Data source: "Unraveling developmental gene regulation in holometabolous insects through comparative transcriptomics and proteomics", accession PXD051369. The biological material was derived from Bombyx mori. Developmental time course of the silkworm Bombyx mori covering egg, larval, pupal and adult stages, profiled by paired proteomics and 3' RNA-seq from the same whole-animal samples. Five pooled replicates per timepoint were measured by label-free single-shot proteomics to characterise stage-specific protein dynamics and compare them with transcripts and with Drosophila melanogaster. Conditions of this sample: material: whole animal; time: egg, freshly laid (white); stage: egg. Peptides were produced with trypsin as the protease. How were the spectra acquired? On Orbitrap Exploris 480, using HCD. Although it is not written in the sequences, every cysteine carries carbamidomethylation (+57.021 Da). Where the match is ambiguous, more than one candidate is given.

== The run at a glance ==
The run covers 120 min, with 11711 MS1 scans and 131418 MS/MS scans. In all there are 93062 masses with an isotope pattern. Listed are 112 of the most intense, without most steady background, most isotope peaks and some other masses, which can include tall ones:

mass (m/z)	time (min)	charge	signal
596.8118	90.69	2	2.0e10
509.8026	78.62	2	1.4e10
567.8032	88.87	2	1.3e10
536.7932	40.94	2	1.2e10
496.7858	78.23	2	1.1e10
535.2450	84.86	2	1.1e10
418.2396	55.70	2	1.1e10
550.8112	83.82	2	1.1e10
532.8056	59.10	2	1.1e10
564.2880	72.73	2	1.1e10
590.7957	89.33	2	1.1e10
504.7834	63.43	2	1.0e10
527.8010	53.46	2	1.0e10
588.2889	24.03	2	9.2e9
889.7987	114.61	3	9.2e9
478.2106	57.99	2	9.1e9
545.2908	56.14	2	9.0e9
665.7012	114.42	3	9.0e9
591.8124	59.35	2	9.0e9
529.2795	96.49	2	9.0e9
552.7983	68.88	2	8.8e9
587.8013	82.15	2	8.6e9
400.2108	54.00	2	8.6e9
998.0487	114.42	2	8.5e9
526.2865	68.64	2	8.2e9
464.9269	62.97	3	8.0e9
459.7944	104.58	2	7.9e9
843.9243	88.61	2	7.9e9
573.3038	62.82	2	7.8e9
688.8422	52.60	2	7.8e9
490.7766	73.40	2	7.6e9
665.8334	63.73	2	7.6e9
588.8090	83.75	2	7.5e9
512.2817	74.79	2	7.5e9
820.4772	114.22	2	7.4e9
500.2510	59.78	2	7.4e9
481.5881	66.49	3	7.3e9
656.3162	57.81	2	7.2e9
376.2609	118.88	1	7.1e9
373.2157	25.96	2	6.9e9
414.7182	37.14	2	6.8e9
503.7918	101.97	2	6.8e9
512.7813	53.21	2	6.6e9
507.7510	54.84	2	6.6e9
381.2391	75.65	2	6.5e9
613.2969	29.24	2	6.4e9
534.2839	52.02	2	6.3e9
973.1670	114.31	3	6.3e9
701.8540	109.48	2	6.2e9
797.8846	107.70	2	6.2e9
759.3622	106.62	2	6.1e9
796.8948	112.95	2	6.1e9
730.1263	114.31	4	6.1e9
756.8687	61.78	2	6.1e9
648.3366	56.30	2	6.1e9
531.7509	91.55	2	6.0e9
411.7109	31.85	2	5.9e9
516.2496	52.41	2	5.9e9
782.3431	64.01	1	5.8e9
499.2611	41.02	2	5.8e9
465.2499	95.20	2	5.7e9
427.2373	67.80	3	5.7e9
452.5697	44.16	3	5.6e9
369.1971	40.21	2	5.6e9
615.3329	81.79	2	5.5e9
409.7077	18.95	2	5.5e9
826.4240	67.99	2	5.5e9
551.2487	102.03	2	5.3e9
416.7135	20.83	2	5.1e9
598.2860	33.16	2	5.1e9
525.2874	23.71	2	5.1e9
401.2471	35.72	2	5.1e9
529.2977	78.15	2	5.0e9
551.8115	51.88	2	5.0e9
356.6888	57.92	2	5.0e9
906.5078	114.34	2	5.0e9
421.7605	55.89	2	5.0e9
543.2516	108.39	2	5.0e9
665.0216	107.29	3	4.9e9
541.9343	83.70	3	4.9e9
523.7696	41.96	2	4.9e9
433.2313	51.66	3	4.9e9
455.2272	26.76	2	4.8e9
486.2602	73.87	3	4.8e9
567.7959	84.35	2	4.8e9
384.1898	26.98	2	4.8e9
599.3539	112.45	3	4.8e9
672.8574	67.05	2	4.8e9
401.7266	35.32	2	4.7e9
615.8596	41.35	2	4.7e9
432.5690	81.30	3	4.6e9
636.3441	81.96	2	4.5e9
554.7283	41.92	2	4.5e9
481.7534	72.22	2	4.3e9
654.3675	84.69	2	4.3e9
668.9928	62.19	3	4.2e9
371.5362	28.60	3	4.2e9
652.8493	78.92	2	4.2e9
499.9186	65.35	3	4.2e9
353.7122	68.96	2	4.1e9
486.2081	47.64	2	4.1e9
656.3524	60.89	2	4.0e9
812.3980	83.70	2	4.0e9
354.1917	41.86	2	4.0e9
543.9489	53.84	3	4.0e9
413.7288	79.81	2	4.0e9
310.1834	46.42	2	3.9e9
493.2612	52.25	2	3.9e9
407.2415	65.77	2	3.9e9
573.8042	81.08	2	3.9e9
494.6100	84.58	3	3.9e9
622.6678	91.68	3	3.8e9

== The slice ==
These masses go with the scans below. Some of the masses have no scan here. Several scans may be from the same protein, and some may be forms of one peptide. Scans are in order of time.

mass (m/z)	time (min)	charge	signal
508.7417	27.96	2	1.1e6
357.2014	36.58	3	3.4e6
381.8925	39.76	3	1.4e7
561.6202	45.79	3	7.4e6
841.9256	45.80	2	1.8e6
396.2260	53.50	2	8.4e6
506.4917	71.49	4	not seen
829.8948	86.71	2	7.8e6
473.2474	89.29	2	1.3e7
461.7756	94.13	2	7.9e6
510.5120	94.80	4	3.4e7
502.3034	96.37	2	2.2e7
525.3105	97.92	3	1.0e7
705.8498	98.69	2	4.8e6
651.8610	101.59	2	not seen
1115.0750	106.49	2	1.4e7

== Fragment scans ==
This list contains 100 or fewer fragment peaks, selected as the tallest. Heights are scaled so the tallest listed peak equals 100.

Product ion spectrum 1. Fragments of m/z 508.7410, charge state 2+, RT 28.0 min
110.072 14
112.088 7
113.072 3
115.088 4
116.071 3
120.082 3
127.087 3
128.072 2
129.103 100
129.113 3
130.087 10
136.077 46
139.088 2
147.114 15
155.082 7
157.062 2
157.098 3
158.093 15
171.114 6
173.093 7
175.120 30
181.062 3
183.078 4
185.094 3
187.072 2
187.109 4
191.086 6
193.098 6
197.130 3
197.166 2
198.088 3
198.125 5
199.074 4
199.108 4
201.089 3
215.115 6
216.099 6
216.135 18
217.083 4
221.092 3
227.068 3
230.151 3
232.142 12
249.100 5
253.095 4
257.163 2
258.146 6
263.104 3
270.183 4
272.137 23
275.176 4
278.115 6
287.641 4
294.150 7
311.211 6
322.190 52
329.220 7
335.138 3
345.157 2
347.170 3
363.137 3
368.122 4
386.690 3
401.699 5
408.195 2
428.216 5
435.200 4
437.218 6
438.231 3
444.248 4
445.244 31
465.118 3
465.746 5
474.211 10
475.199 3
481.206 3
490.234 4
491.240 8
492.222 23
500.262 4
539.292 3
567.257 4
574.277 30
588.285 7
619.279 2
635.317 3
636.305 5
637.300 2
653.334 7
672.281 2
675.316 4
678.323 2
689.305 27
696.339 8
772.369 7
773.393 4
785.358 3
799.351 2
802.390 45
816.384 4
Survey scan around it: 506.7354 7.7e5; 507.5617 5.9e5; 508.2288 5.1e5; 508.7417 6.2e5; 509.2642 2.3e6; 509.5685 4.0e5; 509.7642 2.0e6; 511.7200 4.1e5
Possible peptides: {"EAYNTYQK": "90%"}
Source protein: RNA transcription, translation and transport factor protein (A0A8R1WPY2)
Assigned peaks:
y1-18	129.103
y1-17	130.087
immonium Y	136.077
y1	147.114
a2	173.093
b2-18	183.078
b2	201.089
y2-18	257.163
y2-17	258.146
y2	275.176
y3	438.231
y4	539.292
y5-18	635.317
y5-17	636.305
y5	653.334
y6-17	799.351
y6	816.384
Likely also present: SKLDHDFR, charge 2, m/z 509.26; its peaks: y1 175.120, b2 216.135, y2 322.190, b3 329.220, y3 437.218, b4 444.248, y4 574.277, y5 689.305, b6 696.339, y6 802.390

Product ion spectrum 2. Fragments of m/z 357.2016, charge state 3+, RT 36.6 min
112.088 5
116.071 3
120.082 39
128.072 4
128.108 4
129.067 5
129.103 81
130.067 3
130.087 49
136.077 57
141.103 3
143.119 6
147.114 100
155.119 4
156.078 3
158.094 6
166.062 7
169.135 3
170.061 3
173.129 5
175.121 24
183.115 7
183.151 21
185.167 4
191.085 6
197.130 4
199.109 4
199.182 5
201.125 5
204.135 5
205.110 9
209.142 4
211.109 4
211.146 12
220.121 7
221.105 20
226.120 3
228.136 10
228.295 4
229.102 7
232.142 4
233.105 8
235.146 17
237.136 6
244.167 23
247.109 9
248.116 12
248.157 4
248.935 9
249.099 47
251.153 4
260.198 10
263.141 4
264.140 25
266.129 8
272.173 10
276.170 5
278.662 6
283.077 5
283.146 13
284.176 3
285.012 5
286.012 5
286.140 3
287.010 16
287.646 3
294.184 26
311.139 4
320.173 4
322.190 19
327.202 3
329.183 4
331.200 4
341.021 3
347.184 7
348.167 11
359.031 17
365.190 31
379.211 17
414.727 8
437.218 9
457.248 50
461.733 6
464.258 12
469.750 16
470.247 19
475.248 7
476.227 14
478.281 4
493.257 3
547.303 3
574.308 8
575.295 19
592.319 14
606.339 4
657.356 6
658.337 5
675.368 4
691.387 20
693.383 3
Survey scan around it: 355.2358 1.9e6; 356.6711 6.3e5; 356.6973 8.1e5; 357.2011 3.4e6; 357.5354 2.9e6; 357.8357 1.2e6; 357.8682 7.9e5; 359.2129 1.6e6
Possible peptides: {"NILHVNFGR": "90%"}
Source protein: BTB domain-containing protein (A0A8R2G9T6)
Assigned peaks:
immonium R-17	112.088
immonium F	120.082
y1-17	158.094
y1	175.121
b2-17	211.109
b2	228.136
y2	232.142
y6^2	365.190
y3	379.211
y4-17	476.227
b4	478.281
y4	493.257
y5-17	575.295
y5	592.319
b6	691.387

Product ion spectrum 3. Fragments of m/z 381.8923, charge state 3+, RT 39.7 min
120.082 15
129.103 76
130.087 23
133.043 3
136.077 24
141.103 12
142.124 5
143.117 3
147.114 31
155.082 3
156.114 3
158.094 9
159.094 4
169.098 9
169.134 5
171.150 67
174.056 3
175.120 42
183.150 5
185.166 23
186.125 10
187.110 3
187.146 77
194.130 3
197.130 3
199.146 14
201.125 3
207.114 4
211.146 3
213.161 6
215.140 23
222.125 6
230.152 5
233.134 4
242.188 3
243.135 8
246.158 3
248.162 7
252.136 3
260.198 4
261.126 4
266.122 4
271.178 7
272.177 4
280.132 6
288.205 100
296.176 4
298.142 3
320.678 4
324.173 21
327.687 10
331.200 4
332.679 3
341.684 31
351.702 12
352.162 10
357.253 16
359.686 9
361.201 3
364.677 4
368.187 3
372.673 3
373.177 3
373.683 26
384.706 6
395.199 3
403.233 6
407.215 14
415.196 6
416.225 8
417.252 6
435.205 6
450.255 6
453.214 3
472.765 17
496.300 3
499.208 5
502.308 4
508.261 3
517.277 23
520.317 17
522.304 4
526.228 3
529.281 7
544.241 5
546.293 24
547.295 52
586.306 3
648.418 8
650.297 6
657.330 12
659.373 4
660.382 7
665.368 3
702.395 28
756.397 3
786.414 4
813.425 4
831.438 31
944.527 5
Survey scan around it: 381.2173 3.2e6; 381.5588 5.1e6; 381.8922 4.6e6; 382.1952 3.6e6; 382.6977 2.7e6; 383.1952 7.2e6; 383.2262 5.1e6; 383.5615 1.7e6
Possible peptides: {"KALEEREIR": "90%"}
Source protein: Transmembrane protein 131 (A0A8R2M0Q6)
Assigned peaks:
y1-17	158.094
y1	175.120
y2-17	271.178
y2	288.205
y5^2	351.702
y6-18^2	407.215
EER internal	415.196
y6^2	416.225
y3	417.252
y7^2	472.765
EERE internal	544.241
y5	702.395
y6-18	813.425
y6	831.438
y7	944.527

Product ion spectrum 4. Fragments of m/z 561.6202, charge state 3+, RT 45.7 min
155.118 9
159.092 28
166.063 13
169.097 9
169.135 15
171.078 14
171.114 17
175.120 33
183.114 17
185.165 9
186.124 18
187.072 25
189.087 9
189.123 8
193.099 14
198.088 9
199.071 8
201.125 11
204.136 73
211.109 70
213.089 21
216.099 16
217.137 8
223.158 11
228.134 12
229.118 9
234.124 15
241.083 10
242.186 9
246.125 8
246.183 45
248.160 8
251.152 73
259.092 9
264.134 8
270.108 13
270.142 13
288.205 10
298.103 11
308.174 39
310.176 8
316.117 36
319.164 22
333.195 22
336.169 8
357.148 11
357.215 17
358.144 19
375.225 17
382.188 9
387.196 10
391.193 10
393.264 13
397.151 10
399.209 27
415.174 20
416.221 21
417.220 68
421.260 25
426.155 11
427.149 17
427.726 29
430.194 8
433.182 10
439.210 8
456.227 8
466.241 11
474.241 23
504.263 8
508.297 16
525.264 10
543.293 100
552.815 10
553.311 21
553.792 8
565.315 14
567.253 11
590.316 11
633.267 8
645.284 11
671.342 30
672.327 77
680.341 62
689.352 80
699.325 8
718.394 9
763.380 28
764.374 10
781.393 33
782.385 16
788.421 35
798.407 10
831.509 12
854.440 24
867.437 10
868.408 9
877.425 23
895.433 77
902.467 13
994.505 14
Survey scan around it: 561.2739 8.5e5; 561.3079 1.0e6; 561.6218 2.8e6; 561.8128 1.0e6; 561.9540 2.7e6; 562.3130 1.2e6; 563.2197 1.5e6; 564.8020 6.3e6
Possible peptides: {"LHGISGDTNVQGEEVK": "99%"}
Source protein: Fructose-1,6-bisphosphatase isozyme 2 (732915, Q1HQ57)
Assigned peaks:
a2	223.158
y2	246.183
b2	251.152
GEE-18 internal	298.103
b3	308.174
GEE internal	316.117
y3-18	357.215
y3	375.225
b8-18^2	382.188
b8^2	391.193
a4	393.264
b4	421.260
DTNV internal	430.194
b9-18^2	439.210
y4	504.263
b5	508.297
b6	565.315
y6-18	671.342
y6-17	672.327
b7	680.341
y6	689.352
b8-18	763.380
b8	781.393
y7	788.421
a9	867.437
b9-18	877.425
b9	895.433
y8	902.467
b10	994.505

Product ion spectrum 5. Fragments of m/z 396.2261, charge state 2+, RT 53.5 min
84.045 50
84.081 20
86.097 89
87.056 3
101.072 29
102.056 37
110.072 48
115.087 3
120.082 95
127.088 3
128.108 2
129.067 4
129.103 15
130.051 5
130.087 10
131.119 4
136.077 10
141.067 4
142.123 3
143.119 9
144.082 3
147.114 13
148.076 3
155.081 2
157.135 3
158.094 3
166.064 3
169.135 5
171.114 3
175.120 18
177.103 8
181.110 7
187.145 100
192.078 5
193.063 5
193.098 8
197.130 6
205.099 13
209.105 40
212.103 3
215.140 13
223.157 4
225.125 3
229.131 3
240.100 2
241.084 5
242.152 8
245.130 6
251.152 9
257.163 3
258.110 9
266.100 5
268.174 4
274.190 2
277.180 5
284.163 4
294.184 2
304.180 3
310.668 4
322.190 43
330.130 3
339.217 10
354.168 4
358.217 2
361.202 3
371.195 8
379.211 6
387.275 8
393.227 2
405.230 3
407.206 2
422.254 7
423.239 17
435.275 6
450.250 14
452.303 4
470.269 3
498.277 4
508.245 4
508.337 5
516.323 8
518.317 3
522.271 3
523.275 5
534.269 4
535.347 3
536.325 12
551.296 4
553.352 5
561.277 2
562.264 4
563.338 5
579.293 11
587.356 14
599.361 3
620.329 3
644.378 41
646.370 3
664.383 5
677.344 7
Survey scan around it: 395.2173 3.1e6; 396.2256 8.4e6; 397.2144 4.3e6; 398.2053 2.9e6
Possible peptides: {"FGAEIVR": "90%"}
Source protein: Acetyl-CoA carboxylase (A0A8R2C8L4)
Assigned peaks:
immonium E-18	84.045
immonium L/I	86.097
immonium E	102.056
immonium F	120.082
y1-17	158.094
y1	175.120
a2	177.103
b2	205.099
GAE-18 internal	240.100
y2-17	257.163
GAE internal	258.110
y2	274.190
y5^2	294.184
GAEI internal	371.195
y3	387.275
y4	516.323
y5	587.356
y6	644.378

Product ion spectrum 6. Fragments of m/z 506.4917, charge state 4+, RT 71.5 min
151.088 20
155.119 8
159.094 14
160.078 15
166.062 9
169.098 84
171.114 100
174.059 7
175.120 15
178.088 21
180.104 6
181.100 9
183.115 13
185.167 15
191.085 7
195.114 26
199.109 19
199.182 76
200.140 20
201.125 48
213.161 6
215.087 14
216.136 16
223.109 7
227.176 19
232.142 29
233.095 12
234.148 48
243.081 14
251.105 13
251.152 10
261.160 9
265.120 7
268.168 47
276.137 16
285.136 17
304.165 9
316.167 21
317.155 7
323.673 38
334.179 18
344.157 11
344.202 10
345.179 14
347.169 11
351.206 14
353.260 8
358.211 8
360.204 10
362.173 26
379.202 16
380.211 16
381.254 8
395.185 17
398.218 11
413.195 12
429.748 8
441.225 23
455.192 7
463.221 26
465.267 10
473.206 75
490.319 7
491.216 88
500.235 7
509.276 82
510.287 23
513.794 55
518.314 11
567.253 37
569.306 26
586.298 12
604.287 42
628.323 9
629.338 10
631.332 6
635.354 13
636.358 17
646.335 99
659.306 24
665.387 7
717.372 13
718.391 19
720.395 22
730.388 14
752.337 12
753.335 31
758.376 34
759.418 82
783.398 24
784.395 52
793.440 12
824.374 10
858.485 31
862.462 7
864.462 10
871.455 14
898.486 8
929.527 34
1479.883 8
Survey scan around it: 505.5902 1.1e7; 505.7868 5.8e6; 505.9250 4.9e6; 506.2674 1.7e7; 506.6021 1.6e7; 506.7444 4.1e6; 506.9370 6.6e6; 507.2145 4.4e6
Possible peptides: no reliable match

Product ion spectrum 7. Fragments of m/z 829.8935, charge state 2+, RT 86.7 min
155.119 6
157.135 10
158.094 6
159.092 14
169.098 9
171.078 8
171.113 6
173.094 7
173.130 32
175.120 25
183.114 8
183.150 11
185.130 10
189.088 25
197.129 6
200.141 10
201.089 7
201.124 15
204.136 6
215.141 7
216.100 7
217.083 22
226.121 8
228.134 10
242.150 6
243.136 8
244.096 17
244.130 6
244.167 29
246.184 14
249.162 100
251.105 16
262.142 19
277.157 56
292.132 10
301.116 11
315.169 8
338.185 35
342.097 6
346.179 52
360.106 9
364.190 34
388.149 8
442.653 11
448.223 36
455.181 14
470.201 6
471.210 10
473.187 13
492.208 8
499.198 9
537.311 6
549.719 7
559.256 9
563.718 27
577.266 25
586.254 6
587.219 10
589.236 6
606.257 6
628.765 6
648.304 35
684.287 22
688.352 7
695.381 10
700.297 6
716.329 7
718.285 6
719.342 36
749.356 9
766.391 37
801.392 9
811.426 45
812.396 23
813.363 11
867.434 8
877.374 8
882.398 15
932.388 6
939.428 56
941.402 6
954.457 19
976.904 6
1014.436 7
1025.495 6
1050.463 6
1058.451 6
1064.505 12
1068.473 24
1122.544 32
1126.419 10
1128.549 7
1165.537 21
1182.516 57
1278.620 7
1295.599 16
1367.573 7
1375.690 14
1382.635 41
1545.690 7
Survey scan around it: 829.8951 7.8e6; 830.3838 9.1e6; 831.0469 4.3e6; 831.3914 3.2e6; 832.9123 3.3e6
Possible peptides: {"IYSINEGYAAEWDK": "99%"}
Source protein: Fructose-1,6-bisphosphatase isozyme 2 (732915, Q1HQ57)
Assigned peaks:
immonium W	159.092
AE-28 internal	173.094
SI-28 internal	173.130
SI-18 internal	183.114
IN-28 internal	200.141
AE internal	201.089
SI internal	201.124
NE-28 internal	216.100
IN internal	228.134
NE internal	244.096
y2-18	244.130
a2	249.162
YS internal	251.105
y2	262.142
b2	277.157
GYA internal	292.132
NEG internal	301.116
SIN internal	315.169
b3-18	346.179
b3	364.190
y3	448.223
y4-18	559.256
y4	577.266
y5	648.304
y6	719.342
y7	882.398
y8	939.428
y9-18	1050.463
b10-18	1064.505
y9	1068.473
y10	1182.516
y11	1295.599
y12	1382.635
y13	1545.690

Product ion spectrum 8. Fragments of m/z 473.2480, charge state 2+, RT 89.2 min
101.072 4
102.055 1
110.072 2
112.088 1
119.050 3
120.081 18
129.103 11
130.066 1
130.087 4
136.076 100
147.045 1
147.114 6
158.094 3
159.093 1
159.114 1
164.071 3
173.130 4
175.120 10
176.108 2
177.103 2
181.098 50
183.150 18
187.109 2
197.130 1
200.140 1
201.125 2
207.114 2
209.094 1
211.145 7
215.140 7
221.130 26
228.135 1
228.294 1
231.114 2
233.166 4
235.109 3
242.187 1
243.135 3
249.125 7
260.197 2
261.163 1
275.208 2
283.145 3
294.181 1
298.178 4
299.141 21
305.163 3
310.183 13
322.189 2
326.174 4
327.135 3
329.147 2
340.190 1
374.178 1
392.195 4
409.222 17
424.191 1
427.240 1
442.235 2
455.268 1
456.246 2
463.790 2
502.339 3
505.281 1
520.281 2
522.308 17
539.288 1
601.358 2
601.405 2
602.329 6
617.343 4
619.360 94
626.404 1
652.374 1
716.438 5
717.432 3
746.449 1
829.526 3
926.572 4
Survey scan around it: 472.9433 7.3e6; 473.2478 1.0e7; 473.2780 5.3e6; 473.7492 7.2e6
Possible peptides: unidentified

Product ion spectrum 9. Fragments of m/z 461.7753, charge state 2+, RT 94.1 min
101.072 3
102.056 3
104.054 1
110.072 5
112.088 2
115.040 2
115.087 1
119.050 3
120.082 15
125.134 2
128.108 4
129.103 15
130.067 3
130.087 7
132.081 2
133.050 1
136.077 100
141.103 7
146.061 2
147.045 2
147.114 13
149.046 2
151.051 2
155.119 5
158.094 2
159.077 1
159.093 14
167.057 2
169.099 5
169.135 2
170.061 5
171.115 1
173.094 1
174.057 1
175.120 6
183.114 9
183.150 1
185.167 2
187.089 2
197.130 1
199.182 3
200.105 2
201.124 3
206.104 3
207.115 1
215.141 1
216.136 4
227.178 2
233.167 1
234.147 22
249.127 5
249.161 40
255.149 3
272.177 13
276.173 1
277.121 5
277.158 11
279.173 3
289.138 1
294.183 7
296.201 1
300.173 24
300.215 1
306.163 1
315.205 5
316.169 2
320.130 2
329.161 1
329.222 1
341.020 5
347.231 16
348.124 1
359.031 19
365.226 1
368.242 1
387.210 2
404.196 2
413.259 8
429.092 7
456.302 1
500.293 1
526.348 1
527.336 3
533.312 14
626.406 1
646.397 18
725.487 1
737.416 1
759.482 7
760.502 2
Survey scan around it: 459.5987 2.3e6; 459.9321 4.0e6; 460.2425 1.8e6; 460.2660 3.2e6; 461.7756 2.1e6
Possible peptides: {"YLIWISK": "99%"}
Source protein: Protein BCCIP homolog (A0A8R2R614)
Assigned peaks:
y1-18	129.103
y1-17	130.087
immonium Y	136.077
y1	147.114
immonium W	159.093
IS-18 internal	183.114
LI-28 internal	199.182
IS internal	201.124
y2-18	216.136
LI internal	227.178
y2	234.147
a2	249.161
IW-28 internal	272.177
b2	277.158
IW internal	300.173
y3-18	329.222
y3	347.231
LIW internal	413.259
IWIS internal	500.293
y4	533.312
y5	646.397
y6	759.482

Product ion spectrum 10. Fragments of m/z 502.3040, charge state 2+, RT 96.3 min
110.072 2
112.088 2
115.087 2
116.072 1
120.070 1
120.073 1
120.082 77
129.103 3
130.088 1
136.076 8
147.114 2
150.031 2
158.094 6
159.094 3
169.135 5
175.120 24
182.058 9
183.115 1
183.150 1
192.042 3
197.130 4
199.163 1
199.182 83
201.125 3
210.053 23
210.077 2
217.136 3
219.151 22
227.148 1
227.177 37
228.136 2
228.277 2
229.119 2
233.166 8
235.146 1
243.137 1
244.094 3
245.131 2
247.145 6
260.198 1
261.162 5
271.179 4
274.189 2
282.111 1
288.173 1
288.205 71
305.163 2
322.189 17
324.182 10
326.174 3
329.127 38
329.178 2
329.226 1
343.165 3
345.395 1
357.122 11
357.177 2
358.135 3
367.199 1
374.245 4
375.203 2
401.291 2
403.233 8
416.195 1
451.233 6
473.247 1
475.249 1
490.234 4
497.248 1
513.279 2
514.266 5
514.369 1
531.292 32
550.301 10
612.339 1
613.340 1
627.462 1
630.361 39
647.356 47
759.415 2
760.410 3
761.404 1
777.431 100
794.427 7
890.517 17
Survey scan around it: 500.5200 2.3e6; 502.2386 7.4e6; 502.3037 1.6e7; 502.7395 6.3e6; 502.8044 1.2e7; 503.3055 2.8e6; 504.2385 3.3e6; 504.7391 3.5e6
Possible peptides: {"LLFVQDLR": "99%"}
Source protein: RNA transcription, translation and transport factor protein (A0A8R1WPY2)
Assigned peaks:
immonium R-17	112.088
immonium F	120.082
y1-17	158.094
y1	175.120
a2	199.182
DL-28 internal	201.125
FV-28 internal	219.151
b2	227.177
VQ internal	228.136
DL internal	229.119
LF-28 internal	233.166
QD internal	244.094
FV internal	247.145
LF internal	261.162
y2-17	271.179
y2	288.205
VQD internal	343.165
QDL internal	357.177
b3	374.245
FVQ internal	375.203
y3	403.233
FVQD internal	490.234
y4-18	513.279
y4-17	514.266
y4	531.292
y5-17	613.340
y5	630.361
y6-18	759.415
y6-17	760.410
y6	777.431
y7	890.517

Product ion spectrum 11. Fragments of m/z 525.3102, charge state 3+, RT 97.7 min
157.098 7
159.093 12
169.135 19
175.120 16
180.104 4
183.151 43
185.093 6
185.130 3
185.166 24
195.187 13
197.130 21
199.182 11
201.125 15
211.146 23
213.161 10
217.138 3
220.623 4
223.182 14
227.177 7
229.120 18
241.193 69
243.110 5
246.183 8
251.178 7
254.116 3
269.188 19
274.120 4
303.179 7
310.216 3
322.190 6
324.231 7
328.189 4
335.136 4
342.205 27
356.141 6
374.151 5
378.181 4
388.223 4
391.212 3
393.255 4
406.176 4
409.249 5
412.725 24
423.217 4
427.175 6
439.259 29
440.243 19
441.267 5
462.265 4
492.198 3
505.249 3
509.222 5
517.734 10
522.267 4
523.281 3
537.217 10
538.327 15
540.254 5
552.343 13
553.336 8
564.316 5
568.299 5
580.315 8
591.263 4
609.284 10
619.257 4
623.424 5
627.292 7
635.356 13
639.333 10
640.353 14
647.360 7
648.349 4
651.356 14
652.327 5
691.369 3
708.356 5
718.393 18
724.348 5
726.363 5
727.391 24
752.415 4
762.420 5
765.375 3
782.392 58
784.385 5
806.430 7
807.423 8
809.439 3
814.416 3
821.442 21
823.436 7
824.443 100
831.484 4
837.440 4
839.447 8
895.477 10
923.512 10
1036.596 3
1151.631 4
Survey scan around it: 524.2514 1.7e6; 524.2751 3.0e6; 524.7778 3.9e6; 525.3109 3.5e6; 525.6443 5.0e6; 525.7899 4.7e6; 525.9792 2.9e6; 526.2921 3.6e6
Possible peptides: {"VPILDIVPSSIHQR": "99%"}
Source protein: Fructose-1,6-bisphosphatase isozyme 2 (732915, Q1HQ57)
Assigned peaks:
a2	169.135
y1	175.120
b2	197.130
y3^2	220.623
y2	303.179
b3	310.216
PIL internal	324.231
DIV internal	328.189
ILD internal	342.205
y7^2	412.725
y3-17	423.217
PILD internal	439.259
y3	440.243
PSSIH internal	522.267
b5	538.327
PILDI internal	552.343
y5	640.353
y6	727.391
y7-18	806.430
y7-17	807.423
y7	824.443
y8	923.512
y9	1036.596
y10	1151.631

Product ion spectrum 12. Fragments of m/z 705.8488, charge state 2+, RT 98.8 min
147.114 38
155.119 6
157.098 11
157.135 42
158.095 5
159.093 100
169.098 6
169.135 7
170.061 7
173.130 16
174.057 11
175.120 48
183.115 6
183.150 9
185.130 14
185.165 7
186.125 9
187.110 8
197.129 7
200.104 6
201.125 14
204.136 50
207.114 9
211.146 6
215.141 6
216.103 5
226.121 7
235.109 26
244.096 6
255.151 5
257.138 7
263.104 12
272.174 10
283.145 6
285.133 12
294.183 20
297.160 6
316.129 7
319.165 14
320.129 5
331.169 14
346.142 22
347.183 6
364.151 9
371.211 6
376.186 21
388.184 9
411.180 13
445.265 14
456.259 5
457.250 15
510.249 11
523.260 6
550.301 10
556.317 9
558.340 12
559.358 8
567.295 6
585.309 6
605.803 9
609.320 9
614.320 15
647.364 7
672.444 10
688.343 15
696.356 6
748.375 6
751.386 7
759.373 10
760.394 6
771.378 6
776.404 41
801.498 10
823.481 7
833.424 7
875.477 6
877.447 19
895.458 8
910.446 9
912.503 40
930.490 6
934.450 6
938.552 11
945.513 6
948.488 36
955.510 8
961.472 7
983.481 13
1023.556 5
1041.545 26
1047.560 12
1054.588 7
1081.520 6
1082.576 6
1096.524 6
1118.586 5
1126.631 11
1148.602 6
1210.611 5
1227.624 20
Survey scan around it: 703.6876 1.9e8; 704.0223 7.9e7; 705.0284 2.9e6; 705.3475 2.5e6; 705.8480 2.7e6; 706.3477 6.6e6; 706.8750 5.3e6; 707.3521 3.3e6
Possible peptides: {"DFTVATPEEFVR": "90%"}
Source protein: Acetyl-CoA carboxylase (A0A8R2C8L4)
Assigned peaks:
y1-17	158.095
y1	175.120
a2	235.109
b2	263.104
b3-18	346.142
b3	364.151
EFV internal	376.186
y4	550.301
y6-17	759.373
y6	776.404
y7	877.447
y8	948.488
y9	1047.560
y10	1148.602

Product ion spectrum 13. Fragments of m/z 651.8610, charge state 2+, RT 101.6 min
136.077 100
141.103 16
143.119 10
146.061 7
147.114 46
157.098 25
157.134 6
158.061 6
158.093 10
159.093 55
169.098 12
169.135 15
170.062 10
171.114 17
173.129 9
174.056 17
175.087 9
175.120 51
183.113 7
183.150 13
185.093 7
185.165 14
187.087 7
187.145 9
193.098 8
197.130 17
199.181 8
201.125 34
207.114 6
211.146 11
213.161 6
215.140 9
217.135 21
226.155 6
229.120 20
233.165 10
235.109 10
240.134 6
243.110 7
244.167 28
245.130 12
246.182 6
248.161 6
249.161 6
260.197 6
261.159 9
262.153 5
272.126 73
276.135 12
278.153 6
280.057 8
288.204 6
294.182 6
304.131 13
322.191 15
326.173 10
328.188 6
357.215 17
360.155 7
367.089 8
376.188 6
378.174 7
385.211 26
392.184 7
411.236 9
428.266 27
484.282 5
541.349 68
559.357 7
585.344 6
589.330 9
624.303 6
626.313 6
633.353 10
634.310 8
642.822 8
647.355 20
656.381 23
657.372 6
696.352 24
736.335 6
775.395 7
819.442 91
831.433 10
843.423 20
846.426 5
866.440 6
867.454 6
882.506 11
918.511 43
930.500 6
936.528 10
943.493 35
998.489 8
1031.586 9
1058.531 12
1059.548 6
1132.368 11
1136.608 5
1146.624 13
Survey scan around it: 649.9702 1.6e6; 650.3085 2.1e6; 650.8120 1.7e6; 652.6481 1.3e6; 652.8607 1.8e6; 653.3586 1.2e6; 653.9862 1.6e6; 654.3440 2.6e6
Possible peptides: {"GVDLVYDLPVGR": "99%"}
Source protein: Glucose-methanol-choline oxidoreductase N-terminal domain-containing protein (A0A8R2M3V9)
Assigned peaks:
immonium Y	136.077
b2	157.098
y1-17	158.093
y1	175.120
b3	272.126
DLP internal	326.173
VDL internal	328.188
a4	357.215
b4	385.211
YDL internal	392.184
y4-17	411.236
y4	428.266
b5	484.282
y5	541.349
y6	656.381
y7	819.442
y8	918.511
y10	1146.624

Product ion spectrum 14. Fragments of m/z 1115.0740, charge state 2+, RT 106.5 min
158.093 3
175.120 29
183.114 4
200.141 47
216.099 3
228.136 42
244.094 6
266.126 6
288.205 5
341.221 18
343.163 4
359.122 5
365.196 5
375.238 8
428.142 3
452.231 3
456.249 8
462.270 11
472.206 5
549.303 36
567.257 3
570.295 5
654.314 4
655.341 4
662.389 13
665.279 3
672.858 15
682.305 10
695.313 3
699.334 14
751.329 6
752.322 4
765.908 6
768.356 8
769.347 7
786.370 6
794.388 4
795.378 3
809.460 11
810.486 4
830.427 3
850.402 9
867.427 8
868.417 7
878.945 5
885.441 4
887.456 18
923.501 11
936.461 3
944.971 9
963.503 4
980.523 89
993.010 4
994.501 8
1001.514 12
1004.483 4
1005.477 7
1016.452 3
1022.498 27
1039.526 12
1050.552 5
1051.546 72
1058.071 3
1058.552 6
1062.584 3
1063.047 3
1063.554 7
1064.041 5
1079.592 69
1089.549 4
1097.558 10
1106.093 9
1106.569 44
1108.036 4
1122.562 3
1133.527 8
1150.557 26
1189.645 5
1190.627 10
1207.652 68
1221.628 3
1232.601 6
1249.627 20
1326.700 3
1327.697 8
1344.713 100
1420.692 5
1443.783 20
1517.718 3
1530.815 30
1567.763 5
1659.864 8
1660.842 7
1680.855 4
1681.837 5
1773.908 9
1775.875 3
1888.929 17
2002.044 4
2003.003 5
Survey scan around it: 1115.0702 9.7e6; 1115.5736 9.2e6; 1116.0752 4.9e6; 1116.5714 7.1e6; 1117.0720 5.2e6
Possible peptides: {"NLLDNESVHQVGNFISSSLR": "75%"}
Assigned peaks:
y1-17	158.093
y1	175.120
a2	200.141
NE-28 internal	216.099
b2	228.136
NE internal	244.094
HQ internal	266.126
y2	288.205
b3	341.221
LDN internal	343.163
DNE internal	359.122
VHQ internal	365.196
y3	375.238
SVHQ internal	452.231
b4	456.249
y4	462.270
LDNE internal	472.206
y5	549.303
b5	570.295
y6	662.389
y12^2	672.858
b6-17	682.305
b6	699.334
y14^2	765.908
b7-18	768.356
b7-17	769.347
b7	786.370
y7	809.460
y15^2	830.427
b8-18	867.427
b8-17	868.417
y16-17^2	878.945
b8	885.441
y16^2	887.456
y8	923.501
y17-17^2	936.461
y17^2	944.971
y9-17	963.503
y9	980.523
a9	994.501
y18^2	1001.514
b9-18	1004.483
b9-17	1005.477
b9	1022.498
y10	1079.592
precursor-17^2	1106.569
a10	1122.562
b10-17	1133.527
b10	1150.557
y11-18	1189.645
y11-17	1190.627
y11	1207.652
a11	1221.628
b11-17	1232.601
b11	1249.627
y12-18	1326.700
y12-17	1327.697
y12	1344.713
b13	1420.692
y13	1443.783
y14	1530.815
b14	1567.763
y15	1659.864
b15	1680.855
y16	1773.908
y17	1888.929

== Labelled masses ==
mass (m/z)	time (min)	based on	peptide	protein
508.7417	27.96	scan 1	EAYNTYQK	RNA transcription, translation and transport factor protein (A0A8R1WPY2)
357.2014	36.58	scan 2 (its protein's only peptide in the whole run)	NILHVNFGR	BTB domain-containing protein (A0A8R2G9T6) (rests on one peptide)
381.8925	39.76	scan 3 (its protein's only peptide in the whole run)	KALEEREIR	Transmembrane protein 131 (A0A8R2M0Q6) (rests on one peptide)
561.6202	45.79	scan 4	LHGISGDTNVQGEEVK	Fructose-1,6-bisphosphatase isozyme 2 (Q1HQ57)
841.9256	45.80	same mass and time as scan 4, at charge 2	LHGISGDTNVQGEEVK	Fructose-1,6-bisphosphatase isozyme 2 (Q1HQ57)
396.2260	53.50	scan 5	FGAEIVR	Acetyl-CoA carboxylase (A0A8R2C8L4)
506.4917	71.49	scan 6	no label	-
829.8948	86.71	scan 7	IYSINEGYAAEWDK	Fructose-1,6-bisphosphatase isozyme 2 (Q1HQ57)
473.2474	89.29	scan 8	no label	-
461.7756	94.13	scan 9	YLIWISK	Protein BCCIP homolog (A0A8R2R614)
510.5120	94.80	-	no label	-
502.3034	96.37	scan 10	LLFVQDLR	RNA transcription, translation and transport factor protein (A0A8R1WPY2)
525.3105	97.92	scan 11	VPILDIVPSSIHQR	Fructose-1,6-bisphosphatase isozyme 2 (Q1HQ57)
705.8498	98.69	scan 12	DFTVATPEEFVR	Acetyl-CoA carboxylase (A0A8R2C8L4)
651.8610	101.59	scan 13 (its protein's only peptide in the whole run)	GVDLVYDLPVGR	Glucose-methanol-choline oxidoreductase N-terminal domain-containing protein (A0A8R2M3V9) (rests on one peptide)
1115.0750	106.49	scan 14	NLLDNESVHQVGNFISSSLR (uncertain)	-

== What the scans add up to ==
- Scans 1 and 10: 2 peptides of RNA transcription, translation and transport factor protein (A0A8R1WPY2). These scans cover residues 61-68 and 187-194 of its 225 residues.
- Scans 4, 7 and 11: 3 peptides of Fructose-1,6-bisphosphatase isozyme 2 (732915, Q1HQ57). These scans cover residues 59-74, 213-226 and 304-317 of its 336 residues.
- Scans 5 and 12: 2 peptides of Acetyl-CoA carboxylase (A0A8R2C8L4). These scans cover residues 145-156 and 2096-2102 of its 2400 residues.